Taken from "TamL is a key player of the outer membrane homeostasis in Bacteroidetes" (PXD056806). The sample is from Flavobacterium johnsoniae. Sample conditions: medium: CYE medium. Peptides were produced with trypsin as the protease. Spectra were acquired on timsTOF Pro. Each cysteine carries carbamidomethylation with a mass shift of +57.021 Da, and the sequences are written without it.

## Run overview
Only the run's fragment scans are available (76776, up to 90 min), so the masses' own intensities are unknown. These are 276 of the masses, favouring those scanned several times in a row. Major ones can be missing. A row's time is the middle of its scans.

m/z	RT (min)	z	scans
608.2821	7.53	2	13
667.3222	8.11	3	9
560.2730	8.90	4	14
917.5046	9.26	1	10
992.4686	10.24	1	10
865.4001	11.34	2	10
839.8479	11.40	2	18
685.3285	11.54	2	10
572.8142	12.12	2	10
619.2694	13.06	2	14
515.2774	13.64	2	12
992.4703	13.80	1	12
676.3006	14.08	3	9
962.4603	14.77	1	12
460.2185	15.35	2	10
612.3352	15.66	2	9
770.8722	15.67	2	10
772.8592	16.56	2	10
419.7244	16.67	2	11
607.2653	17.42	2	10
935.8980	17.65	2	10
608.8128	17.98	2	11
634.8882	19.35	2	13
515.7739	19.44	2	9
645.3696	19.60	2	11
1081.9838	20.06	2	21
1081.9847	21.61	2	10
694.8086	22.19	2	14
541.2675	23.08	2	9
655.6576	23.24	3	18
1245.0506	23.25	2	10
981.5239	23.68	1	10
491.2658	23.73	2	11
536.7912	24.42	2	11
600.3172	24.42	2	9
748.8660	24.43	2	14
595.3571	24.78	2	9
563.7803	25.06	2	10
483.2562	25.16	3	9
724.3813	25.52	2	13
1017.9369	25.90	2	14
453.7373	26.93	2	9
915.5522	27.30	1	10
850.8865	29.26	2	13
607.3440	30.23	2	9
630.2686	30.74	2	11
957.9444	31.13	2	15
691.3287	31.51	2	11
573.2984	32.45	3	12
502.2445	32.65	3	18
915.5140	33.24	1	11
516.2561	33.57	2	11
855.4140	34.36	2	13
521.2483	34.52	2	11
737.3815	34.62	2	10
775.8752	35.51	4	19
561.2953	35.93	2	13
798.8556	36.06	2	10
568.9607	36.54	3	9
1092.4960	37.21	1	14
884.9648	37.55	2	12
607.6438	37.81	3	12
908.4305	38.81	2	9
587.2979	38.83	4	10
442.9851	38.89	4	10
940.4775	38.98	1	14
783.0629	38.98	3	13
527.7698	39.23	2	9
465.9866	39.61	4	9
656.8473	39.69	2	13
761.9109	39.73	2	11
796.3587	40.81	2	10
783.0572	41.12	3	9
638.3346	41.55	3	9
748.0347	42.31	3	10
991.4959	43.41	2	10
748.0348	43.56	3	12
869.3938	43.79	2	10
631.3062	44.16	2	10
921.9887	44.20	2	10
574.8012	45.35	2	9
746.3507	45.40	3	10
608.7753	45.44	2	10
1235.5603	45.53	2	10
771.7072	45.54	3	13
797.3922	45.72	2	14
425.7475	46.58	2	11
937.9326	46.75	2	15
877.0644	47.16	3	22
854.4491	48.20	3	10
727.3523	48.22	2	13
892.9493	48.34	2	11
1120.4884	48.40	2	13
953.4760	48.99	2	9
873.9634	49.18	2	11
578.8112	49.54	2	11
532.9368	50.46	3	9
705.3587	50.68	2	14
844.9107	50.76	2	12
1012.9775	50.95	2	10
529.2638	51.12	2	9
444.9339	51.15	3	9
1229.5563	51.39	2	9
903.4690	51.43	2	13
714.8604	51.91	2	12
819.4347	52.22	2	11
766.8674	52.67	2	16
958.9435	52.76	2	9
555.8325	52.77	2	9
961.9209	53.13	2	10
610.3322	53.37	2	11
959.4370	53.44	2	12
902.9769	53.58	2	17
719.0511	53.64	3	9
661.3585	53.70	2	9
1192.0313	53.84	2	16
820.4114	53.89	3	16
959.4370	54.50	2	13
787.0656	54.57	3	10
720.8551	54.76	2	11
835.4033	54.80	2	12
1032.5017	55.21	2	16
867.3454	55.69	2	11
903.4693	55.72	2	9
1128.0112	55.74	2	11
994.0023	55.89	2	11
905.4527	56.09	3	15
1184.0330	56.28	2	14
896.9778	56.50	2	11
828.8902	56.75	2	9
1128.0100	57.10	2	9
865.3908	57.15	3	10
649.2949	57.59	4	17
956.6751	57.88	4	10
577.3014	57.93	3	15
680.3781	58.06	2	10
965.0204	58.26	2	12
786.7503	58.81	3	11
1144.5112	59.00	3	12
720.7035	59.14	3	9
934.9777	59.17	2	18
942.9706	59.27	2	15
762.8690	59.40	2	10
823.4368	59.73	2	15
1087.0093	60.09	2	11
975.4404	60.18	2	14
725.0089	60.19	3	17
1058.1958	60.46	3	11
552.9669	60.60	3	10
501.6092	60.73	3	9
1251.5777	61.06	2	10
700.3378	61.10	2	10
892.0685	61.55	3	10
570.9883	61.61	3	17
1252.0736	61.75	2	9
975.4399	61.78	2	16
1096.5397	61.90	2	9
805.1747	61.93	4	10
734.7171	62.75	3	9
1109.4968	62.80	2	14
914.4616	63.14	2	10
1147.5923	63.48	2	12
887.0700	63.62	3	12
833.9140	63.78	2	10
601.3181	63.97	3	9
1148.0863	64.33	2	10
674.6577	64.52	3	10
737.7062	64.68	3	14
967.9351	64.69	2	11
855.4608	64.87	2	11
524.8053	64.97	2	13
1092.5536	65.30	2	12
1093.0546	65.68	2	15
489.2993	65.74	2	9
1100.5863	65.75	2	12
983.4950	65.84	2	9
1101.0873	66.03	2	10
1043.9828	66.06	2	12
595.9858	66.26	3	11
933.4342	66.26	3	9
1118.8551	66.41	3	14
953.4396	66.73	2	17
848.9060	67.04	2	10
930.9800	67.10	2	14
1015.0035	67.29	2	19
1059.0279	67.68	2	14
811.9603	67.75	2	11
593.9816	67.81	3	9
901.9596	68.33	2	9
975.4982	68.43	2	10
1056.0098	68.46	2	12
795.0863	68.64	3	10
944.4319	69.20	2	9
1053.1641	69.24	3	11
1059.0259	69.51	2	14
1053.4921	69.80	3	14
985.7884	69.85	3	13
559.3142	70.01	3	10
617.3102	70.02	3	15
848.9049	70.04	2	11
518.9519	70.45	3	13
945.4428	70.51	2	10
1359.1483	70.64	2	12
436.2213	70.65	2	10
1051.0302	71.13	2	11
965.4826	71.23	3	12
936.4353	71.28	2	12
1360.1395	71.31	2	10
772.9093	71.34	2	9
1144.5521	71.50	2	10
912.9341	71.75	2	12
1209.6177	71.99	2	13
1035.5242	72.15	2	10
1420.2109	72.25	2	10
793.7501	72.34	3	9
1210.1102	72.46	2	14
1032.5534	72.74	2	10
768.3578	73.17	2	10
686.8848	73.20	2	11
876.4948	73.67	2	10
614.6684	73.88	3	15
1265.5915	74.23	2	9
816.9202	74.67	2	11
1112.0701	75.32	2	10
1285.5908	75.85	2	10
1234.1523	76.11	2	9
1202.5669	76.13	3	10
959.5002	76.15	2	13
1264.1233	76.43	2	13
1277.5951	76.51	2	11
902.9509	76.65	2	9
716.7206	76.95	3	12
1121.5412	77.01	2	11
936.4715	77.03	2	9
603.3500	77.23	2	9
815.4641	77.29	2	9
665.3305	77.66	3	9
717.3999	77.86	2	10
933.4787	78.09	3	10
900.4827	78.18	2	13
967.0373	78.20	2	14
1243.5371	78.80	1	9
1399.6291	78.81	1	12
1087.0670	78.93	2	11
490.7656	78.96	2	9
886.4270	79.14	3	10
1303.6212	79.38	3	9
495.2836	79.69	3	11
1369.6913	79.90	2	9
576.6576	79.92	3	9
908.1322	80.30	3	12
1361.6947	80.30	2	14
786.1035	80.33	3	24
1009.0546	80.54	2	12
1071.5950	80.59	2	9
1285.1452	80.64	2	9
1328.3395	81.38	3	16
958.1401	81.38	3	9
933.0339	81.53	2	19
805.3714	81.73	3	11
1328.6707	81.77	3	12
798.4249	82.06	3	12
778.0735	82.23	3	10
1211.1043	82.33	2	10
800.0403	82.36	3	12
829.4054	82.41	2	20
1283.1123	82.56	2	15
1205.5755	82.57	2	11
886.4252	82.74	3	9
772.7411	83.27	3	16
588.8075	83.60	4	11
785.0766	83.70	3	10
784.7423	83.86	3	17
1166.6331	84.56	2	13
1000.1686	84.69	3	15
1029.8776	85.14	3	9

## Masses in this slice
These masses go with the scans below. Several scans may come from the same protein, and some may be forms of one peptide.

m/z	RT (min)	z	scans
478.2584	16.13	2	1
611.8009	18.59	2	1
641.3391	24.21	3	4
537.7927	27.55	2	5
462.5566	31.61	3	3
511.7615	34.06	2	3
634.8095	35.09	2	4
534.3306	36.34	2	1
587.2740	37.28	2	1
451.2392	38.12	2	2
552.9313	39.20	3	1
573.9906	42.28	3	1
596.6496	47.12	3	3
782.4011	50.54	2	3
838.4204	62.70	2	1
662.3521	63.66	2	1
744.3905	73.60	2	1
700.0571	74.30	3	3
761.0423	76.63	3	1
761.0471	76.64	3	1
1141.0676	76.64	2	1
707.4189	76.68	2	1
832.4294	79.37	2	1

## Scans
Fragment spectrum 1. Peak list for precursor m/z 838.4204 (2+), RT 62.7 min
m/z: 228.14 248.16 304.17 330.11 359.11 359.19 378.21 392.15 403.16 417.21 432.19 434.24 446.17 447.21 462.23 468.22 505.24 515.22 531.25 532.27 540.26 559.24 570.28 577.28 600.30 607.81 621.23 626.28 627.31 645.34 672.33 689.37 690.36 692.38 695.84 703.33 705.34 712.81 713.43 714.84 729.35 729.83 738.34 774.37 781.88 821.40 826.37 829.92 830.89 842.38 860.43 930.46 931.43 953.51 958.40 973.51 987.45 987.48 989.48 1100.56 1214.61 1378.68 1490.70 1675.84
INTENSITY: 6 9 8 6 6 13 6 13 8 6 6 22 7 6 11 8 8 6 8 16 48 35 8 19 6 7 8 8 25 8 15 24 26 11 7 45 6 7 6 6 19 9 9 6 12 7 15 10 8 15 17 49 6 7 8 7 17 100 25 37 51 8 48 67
ID: IANYNLGNLYYETK [0.99]
Peak annotations:
248.16 → y2
359.19 → y3-H2O
434.24 → a4
462.23 → b4
505.24 → int NYNL
540.26 → y4
559.24 → b5-NH3
607.81 → y10^2+
672.33 → b6-NH3
689.37 → b6
703.33 → y5
729.35 → b7-NH3
781.88 → y13^2+
829.92 → precursor-NH3^2+
860.43 → b8
930.46 → y7
973.51 → b9
987.48 → y8
1100.56 → y9
1214.61 → y10
1675.84 → precursor

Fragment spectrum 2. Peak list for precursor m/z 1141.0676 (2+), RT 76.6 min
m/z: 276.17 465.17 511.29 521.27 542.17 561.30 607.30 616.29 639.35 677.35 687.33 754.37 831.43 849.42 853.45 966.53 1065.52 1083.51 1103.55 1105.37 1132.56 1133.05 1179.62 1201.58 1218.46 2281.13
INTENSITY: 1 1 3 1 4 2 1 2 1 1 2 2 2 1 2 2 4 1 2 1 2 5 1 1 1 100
ID: VGPAVSQDVLNNTIGEAYFMR [0.90]
Peak annotations:
511.29 → b6
616.29 → y4
639.35 → b7
687.33 → y5
754.37 → b8
853.45 → b9
966.53 → b10
1132.56 → precursor-NH3^2+
1201.58 → y10
2281.13 → precursor

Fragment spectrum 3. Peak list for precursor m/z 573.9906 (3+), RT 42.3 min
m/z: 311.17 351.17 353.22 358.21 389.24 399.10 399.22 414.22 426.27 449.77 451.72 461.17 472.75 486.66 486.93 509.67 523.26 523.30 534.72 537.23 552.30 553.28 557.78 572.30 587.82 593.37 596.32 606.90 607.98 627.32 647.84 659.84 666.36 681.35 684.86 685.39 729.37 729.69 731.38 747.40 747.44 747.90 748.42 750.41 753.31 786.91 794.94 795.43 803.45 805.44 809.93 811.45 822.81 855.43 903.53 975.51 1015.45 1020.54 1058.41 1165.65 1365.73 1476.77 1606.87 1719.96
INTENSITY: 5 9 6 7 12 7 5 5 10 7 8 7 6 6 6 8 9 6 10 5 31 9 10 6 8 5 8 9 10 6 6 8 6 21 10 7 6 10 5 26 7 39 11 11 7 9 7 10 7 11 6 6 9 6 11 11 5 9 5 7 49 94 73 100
ID: LLQAEKDKIEYLEK [0.99]
Peak annotations:
389.24 → y3
426.27 → b4
552.30 → y4
647.84 → y10^2+
666.36 → b11^2+
681.35 → y5
747.40 → y12^2+
747.90 → y12^2+ isotope
794.94 → y13-H2O^2+
795.43 → y13-NH3^2+
1020.54 → y8-NH3
1165.65 → y9
1365.73 → y11
1476.77 → y12-NH3
1606.87 → y13
1719.96 → precursor

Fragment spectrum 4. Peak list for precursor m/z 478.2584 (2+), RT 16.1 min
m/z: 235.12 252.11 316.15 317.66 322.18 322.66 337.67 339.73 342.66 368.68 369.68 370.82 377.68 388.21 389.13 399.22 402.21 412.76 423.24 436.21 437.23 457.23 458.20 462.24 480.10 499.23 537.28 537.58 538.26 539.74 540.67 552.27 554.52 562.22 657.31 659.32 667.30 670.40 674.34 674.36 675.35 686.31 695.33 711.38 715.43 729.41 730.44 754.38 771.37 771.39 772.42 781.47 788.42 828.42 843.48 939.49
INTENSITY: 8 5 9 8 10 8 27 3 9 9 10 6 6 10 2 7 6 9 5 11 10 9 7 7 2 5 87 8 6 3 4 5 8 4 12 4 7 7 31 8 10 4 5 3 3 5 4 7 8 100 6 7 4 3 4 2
ID: ALPHNTFR [0.99]
Peak annotations:
235.12 → int PH
252.11 → int HN
322.18 → y2
337.67 → y5^2+
377.68 → y6-NH3^2+
423.24 → y3
537.28 → y4
657.31 → y5-NH3
674.34 → y5
771.39 → y6

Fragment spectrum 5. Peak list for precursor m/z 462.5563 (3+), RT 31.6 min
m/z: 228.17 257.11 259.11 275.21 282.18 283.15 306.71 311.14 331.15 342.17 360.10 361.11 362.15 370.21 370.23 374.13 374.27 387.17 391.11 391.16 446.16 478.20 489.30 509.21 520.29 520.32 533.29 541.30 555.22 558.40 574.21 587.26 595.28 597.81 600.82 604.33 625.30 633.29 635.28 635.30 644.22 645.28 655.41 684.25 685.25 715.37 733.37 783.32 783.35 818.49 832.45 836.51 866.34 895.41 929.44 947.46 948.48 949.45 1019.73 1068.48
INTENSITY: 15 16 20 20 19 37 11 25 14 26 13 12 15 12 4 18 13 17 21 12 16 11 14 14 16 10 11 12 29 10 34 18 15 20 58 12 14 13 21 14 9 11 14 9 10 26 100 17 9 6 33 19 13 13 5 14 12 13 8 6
ID: YFQDVEDDVKK [0.99]
Peak annotations:
275.21 → y2
283.15 → a2
311.14 → b2
360.10 → int EDD
374.27 → y3
391.16 → int FQD
489.30 → y4
604.33 → y5
635.28 → b5-H2O
715.37 → y6-H2O
733.37 → y6
832.45 → y7
929.44 → y8-H2O
947.46 → y8

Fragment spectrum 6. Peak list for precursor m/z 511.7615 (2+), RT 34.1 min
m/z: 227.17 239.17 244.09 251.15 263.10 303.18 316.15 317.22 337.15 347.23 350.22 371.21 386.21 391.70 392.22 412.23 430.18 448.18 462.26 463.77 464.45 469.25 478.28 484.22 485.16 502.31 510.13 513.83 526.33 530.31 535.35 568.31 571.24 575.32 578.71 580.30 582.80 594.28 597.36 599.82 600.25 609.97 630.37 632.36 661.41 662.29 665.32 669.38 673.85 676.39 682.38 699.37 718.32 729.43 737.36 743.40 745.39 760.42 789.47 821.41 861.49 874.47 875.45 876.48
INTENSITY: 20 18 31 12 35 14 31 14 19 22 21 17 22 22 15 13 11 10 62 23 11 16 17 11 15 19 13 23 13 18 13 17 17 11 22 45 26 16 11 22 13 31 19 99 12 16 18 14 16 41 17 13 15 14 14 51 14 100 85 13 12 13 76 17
ID: unknown

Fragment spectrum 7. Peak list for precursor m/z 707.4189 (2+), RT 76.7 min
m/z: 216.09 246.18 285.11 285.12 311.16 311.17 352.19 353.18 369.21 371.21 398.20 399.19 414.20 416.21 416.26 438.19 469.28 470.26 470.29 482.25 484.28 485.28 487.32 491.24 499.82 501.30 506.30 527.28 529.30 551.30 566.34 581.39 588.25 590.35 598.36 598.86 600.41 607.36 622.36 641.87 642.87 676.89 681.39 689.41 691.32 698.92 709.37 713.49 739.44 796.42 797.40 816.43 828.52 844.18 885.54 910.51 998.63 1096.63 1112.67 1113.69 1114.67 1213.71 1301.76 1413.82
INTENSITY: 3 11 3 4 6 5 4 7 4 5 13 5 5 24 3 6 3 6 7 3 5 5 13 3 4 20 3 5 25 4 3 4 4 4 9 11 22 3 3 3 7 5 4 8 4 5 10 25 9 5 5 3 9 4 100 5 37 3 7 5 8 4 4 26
ID: ISTNIGDIIQIVK [0.99]
Peak annotations:
246.18 → y2
398.20 → b4-H2O
399.19 → b4-NH3
416.21 → b4
470.26 → int DIIQ
470.29 → y4-NH3
487.32 → y4
499.82 → y9^2+
501.30 → a5
529.30 → b5
598.36 → y11-H2O^2+
598.86 → y11-NH3^2+
600.41 → y5
607.36 → y11^2+
641.87 → y12-H2O^2+
698.92 → precursor-NH3^2+
713.49 → y6
796.42 → b8-H2O
797.40 → b8-NH3
828.52 → y7
885.54 → y8
998.63 → y9
1112.67 → y10
1213.71 → y11
1413.82 → precursor

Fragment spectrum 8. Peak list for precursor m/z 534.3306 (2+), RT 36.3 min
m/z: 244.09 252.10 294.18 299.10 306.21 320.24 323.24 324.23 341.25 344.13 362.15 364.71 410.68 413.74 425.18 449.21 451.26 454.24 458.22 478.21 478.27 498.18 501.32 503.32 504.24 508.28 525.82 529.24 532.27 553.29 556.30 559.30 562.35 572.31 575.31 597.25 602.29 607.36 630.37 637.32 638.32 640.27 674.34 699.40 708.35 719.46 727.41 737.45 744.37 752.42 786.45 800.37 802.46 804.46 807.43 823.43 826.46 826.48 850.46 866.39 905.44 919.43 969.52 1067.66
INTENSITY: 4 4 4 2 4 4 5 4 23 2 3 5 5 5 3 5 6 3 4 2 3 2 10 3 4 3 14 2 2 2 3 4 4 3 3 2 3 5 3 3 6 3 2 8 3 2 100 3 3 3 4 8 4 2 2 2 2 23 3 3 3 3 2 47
ID: KLVPEGIVGR [0.99]
Peak annotations:
323.24 → b3-H2O
324.23 → b3-NH3
341.25 → b3
413.74 → y8^2+
501.32 → y5
525.82 → precursor-NH3^2+
727.41 → y7
737.45 → b7
826.48 → y8
1067.66 → precursor

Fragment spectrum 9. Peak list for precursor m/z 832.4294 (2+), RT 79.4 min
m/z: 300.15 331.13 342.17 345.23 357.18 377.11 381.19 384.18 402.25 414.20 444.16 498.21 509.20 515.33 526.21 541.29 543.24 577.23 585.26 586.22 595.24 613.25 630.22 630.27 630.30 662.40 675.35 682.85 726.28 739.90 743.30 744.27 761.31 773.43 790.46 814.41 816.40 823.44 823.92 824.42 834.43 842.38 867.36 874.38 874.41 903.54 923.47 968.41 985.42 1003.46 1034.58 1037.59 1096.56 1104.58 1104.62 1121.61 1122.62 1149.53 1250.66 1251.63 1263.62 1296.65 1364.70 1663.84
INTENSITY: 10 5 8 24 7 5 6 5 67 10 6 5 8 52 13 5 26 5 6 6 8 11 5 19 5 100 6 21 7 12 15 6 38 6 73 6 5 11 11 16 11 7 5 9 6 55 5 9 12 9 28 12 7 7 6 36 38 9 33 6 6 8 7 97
ID: GELNESMLQFIGGLR [0.99]
Peak annotations:
300.15 → b3
345.23 → y3
357.18 → int ELN
402.25 → y4
414.20 → b4
515.33 → y5
526.21 → b5-NH3
543.24 → b5
613.25 → b6-NH3
630.27 → b6
662.40 → y6
682.85 → y12^2+
743.30 → b7-H2O
761.31 → b7
773.43 → y7-NH3
790.46 → y7
823.92 → precursor-NH3^2+
824.42 → precursor-NH3^2+ isotope
903.54 → y8
985.42 → b9-NH3
1034.58 → y9
1104.58 → y10-NH3
1121.61 → y10
1122.62 → y10 isotope
1149.53 → b10
1250.66 → y11
1364.70 → y12
1663.84 → precursor

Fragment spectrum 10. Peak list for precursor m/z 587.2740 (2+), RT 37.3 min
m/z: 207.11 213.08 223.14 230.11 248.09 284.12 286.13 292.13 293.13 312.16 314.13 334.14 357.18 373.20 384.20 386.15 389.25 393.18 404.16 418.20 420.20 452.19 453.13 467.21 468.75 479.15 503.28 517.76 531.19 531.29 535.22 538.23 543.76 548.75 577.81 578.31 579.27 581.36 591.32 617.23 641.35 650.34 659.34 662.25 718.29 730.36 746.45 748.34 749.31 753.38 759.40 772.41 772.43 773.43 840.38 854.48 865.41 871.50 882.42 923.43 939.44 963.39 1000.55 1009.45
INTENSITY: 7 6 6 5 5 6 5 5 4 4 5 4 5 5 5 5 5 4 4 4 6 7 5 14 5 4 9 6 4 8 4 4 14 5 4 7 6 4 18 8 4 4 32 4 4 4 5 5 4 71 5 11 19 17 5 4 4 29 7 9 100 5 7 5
ID: SFGEYSNELK [0.99]
Peak annotations:
207.11 → a2
292.13 → b3
357.18 → int NEL
503.28 → y4
543.76 → y9^2+
753.38 → y6
882.42 → y7
939.44 → y8
Likely also present: ATEVIQLENR, charge 2, m/z 586.82; its peaks: y3 418.20, y4 531.29, y6 772.43, y7 871.50

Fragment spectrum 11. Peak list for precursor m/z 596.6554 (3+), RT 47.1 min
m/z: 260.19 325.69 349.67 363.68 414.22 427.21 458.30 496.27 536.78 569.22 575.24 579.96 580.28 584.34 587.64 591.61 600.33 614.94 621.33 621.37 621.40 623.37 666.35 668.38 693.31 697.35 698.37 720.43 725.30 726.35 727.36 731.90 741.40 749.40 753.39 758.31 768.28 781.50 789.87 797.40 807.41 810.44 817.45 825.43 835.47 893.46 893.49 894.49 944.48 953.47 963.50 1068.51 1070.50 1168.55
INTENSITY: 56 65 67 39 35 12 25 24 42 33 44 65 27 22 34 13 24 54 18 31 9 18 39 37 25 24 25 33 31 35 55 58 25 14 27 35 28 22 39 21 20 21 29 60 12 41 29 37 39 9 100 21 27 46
ID: KHETVMVAGDVYPTIK [0.90]
Peak annotations:
260.19 → y2
363.68 → b6^2+
458.30 → y4
621.37 → y5
720.43 → y6
726.35 → b6
753.39 → y14-NH3^2+
807.41 → b7-H2O
817.45 → y7-H2O
825.43 → b7
835.47 → y7
953.47 → b9
963.50 → y9
1068.51 → b10

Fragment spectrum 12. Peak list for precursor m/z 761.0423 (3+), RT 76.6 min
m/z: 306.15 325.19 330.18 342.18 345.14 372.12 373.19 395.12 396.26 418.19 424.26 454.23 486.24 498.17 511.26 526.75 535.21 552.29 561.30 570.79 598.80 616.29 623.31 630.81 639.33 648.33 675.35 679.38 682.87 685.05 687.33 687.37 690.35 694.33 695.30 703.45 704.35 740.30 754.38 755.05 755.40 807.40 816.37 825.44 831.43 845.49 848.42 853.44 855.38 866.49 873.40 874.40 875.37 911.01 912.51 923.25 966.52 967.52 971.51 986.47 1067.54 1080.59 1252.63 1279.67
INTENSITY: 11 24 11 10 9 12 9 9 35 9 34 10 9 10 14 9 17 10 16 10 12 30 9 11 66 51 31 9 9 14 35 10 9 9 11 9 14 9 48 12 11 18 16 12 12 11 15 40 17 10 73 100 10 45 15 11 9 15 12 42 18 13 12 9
Same neutral mass as scan 2, at another charge and at about the same time. Shared peaks include scan 2's b8, b9, b10, y4 and y5.
ID: VGPAVSQDVLNNTIGEAYFMR [0.90]
Peak annotations:
325.19 → b4
342.18 → int LNN
396.26 → a5
424.26 → b5
616.29 → y4
687.33 → y5
754.38 → b8
755.05 → precursor-H2O^3+
816.37 → y6
825.44 → a9
853.44 → b9
855.38 → y7-H2O
873.40 → y7
966.52 → b10
986.47 → y8
1080.59 → b11

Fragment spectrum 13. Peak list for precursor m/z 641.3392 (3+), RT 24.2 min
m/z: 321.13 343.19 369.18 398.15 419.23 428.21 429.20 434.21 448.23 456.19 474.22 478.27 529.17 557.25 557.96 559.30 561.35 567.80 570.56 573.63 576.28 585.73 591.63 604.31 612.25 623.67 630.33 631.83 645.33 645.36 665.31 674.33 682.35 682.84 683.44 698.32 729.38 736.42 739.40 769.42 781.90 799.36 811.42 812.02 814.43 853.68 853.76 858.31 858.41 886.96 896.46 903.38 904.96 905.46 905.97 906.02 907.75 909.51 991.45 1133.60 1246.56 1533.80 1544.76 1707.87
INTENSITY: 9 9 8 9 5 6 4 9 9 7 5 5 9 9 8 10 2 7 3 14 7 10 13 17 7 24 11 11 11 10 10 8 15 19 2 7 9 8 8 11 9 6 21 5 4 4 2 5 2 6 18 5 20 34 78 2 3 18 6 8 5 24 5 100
ID: ITSSGITESHPHNVTITK [0.90]
Peak annotations:
428.21 → b5-H2O
448.23 → int PHNV
559.30 → b6
561.35 → y5
631.83 → y11^2+
682.35 → y12^2+
858.41 → b9-H2O
896.46 → y17-NH3^2+
904.96 → y17^2+
905.46 → y17^2+ isotope
909.51 → y8
1133.60 → y10
1533.80 → y14
1707.87 → y16

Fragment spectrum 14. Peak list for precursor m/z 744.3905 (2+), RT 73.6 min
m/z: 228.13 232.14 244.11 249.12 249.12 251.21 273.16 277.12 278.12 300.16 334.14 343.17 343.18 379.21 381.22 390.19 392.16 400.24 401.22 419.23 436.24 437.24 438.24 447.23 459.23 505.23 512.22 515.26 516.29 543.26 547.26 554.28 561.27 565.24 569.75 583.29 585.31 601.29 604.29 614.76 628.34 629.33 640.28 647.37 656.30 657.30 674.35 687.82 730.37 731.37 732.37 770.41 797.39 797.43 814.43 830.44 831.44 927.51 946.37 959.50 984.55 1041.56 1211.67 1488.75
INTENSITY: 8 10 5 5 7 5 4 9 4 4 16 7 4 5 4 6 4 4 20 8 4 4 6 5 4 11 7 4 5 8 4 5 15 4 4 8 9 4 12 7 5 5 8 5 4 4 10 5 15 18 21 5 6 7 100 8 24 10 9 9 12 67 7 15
ID: EFGIGGIPIVDENK [0.99]
Peak annotations:
249.12 → a2
277.12 → b2
334.14 → b3
390.19 → y3
419.23 → a4
447.23 → b4
505.23 → y4
543.26 → b6-H2O
554.28 → int PIVDE
561.27 → b6
604.29 → y5
674.35 → b7
797.39 → y7-NH3
814.43 → y7
927.51 → y8
984.55 → y9
1041.56 → y10
1211.67 → y12
Likely also present: GVADANQVFFGFGR, charge 2, m/z 742.86; its peaks: b3 228.13, y2 232.14, y3 379.21, b7 656.30, y6 730.37

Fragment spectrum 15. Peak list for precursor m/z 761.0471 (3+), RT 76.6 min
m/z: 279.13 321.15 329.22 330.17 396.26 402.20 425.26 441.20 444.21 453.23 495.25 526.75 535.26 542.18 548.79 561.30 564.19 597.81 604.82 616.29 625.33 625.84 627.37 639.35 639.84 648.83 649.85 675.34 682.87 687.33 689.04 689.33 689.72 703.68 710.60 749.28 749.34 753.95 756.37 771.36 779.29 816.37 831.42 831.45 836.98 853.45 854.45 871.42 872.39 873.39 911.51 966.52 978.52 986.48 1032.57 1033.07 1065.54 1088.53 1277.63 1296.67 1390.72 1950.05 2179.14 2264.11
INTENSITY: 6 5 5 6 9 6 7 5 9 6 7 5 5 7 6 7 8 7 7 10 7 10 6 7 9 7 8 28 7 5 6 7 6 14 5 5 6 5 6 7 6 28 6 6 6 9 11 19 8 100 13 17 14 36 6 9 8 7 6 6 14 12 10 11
Same neutral mass as scan 2, at another charge and at about the same time. Recurring here: scan 2's b7, b9, b10, y4 and y5.
ID: VGPAVSQDVLNNTIGEAYFMR [0.90]
Peak annotations:
453.23 → y3
535.26 → y9-H2O^2+
616.29 → y4
639.35 → b7
687.33 → y5
816.37 → y6
853.45 → b9
873.39 → y7
966.52 → b10
986.48 → y8
1277.63 → b13-H2O
1390.72 → b14-H2O

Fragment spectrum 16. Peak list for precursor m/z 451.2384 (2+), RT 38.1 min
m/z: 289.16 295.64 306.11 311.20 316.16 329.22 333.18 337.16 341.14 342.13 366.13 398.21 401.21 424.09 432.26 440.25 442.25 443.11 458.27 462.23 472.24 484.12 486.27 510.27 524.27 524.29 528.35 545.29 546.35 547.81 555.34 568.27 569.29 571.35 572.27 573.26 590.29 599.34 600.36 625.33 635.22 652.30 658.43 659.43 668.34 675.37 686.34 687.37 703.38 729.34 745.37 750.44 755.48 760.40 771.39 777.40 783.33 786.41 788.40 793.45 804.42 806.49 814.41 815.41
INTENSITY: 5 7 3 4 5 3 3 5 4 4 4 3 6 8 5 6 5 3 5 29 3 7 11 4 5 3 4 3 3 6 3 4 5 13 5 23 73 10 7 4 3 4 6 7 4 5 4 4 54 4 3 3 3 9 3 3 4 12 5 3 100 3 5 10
ID: PTLQETGR [0.99]
Peak annotations:
295.64 → y5^2+
316.16 → y3-NH3
440.25 → b4
462.23 → y4
569.29 → b5
572.27 → y5-H2O
573.26 → y5-NH3
590.29 → y5
686.34 → y6-NH3
703.38 → y6
786.41 → y7-H2O
804.42 → y7

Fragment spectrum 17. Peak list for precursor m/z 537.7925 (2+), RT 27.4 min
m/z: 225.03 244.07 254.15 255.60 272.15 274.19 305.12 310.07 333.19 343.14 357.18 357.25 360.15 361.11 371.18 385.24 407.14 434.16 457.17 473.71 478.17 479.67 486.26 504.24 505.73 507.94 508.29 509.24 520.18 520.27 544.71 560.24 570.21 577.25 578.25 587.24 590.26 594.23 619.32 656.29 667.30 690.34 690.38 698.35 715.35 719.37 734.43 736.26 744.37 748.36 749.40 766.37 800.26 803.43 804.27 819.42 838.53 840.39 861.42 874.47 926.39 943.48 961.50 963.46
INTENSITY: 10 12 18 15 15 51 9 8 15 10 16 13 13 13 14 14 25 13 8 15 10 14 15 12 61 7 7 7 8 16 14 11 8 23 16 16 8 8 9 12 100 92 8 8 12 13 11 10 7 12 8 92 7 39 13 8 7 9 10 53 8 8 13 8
ID: ISAIISDNNK [0.99]
Peak annotations:
254.15 → b3-H2O
385.24 → b4
560.24 → y5-NH3
577.25 → y5
690.34 → y6
803.43 → y7
874.47 → y8
943.48 → y9-H2O
961.50 → y9
Likely also present: M[Oxidation]CVYDDVR, charge 2, m/z 537.22; its peaks: y2 274.19, b3 407.14, y4 504.24, y5 667.30, y6 766.37, b6 800.26

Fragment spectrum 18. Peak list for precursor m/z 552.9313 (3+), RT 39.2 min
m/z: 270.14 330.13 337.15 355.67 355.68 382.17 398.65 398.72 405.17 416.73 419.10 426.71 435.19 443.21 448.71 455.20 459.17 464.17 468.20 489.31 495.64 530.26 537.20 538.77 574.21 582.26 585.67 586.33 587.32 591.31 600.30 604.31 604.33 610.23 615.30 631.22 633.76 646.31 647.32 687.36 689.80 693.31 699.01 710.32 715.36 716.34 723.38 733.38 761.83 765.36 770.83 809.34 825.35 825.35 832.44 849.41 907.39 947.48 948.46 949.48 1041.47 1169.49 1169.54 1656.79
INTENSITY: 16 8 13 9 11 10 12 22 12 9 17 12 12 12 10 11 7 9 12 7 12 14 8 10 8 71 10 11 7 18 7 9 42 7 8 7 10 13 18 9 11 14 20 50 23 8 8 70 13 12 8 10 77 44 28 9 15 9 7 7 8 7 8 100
Relative to scan 5, this peptide measures about 271.12 Da heavier. The peaks in common include scan 5's y4, y5, y6 and y7. Moved by the same mass: that scan's b2 to 582.26 (b4 here).
ID: DRYFQDVEDDVKK [0.99]
Peak annotations:
330.13 → int DDV
355.67 → b5^2+
416.73 → y7^2+
435.19 → b3
459.17 → int DVED
489.31 → y4
582.26 → b4
604.33 → y5
633.76 → b10-NH3^2+
693.31 → b5-NH3
710.32 → b5
715.36 → y6-H2O
716.34 → y6-NH3
733.38 → y6
825.35 → b6
832.44 → y7
907.39 → b7-NH3
947.48 → y8
1656.79 → precursor

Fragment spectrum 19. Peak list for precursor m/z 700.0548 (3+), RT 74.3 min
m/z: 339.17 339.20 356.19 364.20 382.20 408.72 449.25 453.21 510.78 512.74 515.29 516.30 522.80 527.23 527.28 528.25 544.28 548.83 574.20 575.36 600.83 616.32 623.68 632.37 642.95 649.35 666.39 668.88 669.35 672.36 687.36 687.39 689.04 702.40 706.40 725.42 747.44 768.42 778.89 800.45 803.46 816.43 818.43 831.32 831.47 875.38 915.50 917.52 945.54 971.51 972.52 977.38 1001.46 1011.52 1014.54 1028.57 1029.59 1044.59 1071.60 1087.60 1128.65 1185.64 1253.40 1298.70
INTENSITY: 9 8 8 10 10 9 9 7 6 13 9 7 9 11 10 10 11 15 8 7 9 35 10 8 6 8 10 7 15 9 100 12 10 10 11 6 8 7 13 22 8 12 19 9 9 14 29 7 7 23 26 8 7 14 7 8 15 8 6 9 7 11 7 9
ID: SKFPQIDVIVGNIATPEAAK [0.90]
Peak annotations:
339.20 → int PQI
356.19 → int GNIA
408.72 → b7^2+
449.25 → b8-H2O^2+
515.29 → y5
527.28 → y11-NH3^2+
616.32 → y6
669.35 → y7-H2O
687.36 → y7
706.40 → b13^2+
800.45 → y8
816.43 → b7
915.50 → b8
971.51 → y10
972.52 → y10 isotope
1028.57 → b9
1298.70 → b12

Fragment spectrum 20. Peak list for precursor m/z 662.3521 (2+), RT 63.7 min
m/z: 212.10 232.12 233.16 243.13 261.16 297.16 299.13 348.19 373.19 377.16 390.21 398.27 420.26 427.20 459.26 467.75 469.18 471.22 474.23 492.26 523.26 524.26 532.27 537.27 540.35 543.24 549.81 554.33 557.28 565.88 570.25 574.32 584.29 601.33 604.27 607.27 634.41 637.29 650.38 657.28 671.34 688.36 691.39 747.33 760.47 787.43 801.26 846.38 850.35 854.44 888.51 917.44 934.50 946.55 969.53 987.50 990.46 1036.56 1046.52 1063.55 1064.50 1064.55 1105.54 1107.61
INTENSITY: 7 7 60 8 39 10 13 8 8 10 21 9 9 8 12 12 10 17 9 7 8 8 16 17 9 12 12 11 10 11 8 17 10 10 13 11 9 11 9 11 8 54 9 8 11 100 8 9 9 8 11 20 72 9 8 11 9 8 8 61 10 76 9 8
ID: FLEFVNQEVAK [0.99]
Peak annotations:
233.16 → a2
243.13 → int LE
261.16 → b2
467.75 → y8^2+
471.22 → int VNQE
523.26 → y9-H2O^2+
532.27 → y9^2+
537.27 → b4
574.32 → y5
671.34 → y6-NH3
688.36 → y6
787.43 → y7
934.50 → y8
990.46 → b8-NH3
1046.52 → y9-NH3
1063.55 → y9
1064.55 → y9 isotope

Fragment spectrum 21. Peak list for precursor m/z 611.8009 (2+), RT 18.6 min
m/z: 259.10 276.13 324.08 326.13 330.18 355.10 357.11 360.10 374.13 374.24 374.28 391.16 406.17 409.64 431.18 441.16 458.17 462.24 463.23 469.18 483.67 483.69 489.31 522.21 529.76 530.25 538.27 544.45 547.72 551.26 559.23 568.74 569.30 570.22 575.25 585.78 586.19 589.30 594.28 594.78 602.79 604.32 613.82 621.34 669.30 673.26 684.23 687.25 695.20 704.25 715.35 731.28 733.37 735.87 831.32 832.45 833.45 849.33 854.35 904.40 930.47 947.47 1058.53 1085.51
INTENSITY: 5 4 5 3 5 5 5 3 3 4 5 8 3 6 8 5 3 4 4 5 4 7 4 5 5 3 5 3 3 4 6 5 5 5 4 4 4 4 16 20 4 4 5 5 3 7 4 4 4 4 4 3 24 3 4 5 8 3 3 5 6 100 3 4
Compared with scan 5, the neutral mass is about 163.06 Da lighter. Shared peaks include that scan's y3, y4, y5, y6, y7 and y8.
ID: FQDVEDDVKK [0.99]
Peak annotations:
259.10 → b2-NH3
276.13 → b2
360.10 → int EDD
374.13 → b3-NH3
374.28 → y3
391.16 → b3
489.31 → y4
529.76 → y9-NH3^2+
538.27 → y9^2+
602.79 → precursor-H2O^2+
604.32 → y5
715.35 → y6-H2O
733.37 → y6
831.32 → b7-H2O
832.45 → y7
849.33 → b7
947.47 → y8

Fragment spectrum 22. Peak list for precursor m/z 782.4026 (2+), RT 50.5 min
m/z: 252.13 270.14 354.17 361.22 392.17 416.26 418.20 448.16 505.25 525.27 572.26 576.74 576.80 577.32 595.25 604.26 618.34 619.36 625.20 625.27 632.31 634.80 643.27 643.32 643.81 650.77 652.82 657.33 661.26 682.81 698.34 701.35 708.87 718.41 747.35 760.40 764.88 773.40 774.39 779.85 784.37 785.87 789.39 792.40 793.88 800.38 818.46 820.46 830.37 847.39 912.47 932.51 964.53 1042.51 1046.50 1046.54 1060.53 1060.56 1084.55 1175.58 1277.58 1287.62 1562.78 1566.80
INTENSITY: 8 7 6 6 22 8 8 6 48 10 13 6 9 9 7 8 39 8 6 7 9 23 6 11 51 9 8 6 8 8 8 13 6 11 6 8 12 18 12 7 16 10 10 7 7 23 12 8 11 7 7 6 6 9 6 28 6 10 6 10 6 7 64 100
ID: FIQENNTVIICGR [0.99]
Peak annotations:
361.22 → a3
392.17 → y3
505.25 → y4
618.34 → y5
632.31 → b5
643.32 → y11-H2O^2+
643.81 → y11-NH3^2+
708.87 → y12^2+
773.40 → precursor-H2O^2+
818.46 → y7
830.37 → b7-NH3
847.39 → b7
932.51 → y8
1042.51 → b9-NH3
1046.54 → y9
1175.58 → y10

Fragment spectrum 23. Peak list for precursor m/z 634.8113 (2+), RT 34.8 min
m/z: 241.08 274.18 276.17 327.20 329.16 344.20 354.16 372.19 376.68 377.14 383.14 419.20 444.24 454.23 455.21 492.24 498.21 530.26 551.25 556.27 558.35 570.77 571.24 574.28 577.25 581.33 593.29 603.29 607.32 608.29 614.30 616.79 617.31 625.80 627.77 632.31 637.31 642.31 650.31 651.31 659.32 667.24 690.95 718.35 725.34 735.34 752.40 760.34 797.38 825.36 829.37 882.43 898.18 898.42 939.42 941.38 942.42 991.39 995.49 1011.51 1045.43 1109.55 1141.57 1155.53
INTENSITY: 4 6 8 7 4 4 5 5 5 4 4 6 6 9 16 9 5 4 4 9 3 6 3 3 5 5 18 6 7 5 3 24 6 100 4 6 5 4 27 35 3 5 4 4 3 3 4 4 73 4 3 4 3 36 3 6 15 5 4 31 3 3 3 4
ID: QELTFGTSETR [0.99]
Peak annotations:
241.08 → b2-NH3
276.17 → y2
354.16 → b3-NH3
454.23 → b4-H2O
455.21 → b4-NH3
492.24 → y4
593.29 → y5
625.80 → precursor-H2O^2+
632.31 → y6-H2O
650.31 → y6
760.34 → b7-NH3
797.38 → y7
898.42 → y8
1011.51 → y9

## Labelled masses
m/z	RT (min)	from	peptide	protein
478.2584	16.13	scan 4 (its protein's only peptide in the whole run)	ALPHNTFR	DUF4837 family protein (A0A1M5RI34) (rests on one peptide)
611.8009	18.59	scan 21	FQDVEDDVKK	guaB
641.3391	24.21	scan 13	ITSSGITESHPHNVTITK	guaB
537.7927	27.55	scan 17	ISAIISDNNK	GAF domain-containing protein (A0A1M5GP73)
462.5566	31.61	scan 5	YFQDVEDDVKK	guaB
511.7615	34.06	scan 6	unassigned	-
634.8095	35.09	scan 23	QELTFGTSETR	Short-chain dehydrogenase/reductase SDR (A5FBX8)
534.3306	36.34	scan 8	KLVPEGIVGR	guaB
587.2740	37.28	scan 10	SFGEYSNELK	Helix-turn-helix domain-containing protein (A0A1M5H1C5)
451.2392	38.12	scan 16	PTLQETGR	guaB
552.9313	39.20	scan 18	DRYFQDVEDDVKK	guaB
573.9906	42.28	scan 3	LLQAEKDKIEYLEK	a variant or close relative of Transcriptional regulator, XRE family (A5FDT1)
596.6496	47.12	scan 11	KHETVMVAGDVYPTIK	RagB/SusD domain protein (A5FA21)
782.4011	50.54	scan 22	FIQENNTVIICGR	Short-chain dehydrogenase/reductase SDR (A5FBX8)
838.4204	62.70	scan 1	IANYNLGNLYYETK	Helix-turn-helix domain-containing protein (A0A1M5H1C5)
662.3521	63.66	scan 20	FLEFVNQEVAK	GAF domain-containing protein (A0A1M5GP73)
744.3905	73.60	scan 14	EFGIGGIPIVDENK	guaB
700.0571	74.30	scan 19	SKFPQIDVIVGNIATPEAAK	guaB
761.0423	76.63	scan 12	VGPAVSQDVLNNTIGEAYFMR	RagB/SusD domain protein (A5FA21)
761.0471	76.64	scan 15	VGPAVSQDVLNNTIGEAYFMR	RagB/SusD domain protein (A5FA21)
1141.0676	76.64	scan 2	VGPAVSQDVLNNTIGEAYFMR	RagB/SusD domain protein (A5FA21)
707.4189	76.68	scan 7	ISTNIGDIIQIVK	Helix-turn-helix domain-containing protein (A0A1M5H1C5)
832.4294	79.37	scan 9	GELNESMLQFIGGLR	guaB

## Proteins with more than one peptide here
- Scans 1, 7 and 10: 3 peptides of Helix-turn-helix domain-containing protein (SAMN05444388_101657, A0A1M5H1C5). These scans cover residues 137-149, 282-295 and 523-532 of its 585 residues.
- Scans 2, 11, 12 and 15: 2 peptides of RagB/SusD domain protein (Fjoh_4950, A5FA21). These scans cover residues 127-147 and 334-349 of its 532 residues.
- Scans 5, 8, 9, 13, 14, 16, 18, 19 and 21: 9 peptides of Inosine-5'-monophosphate dehydrogenase (guaB, A0A1M7C5P0). These scans cover residues 119-132, 269-288, 403-424, 429-443, 455-462 and 466-483 of its 490 residues.
- Scans 17 and 20: 2 peptides of GAF domain-containing protein (SAMN05444388_101495, A0A1M5GP73). These scans cover residues 10-19 and 139-149 of its 151 residues.
- Scans 22 and 23: 2 peptides of Short-chain dehydrogenase/reductase SDR (Fjoh_4279, A5FBX8). These scans cover residues 25-37 and 213-223 of its 241 residues.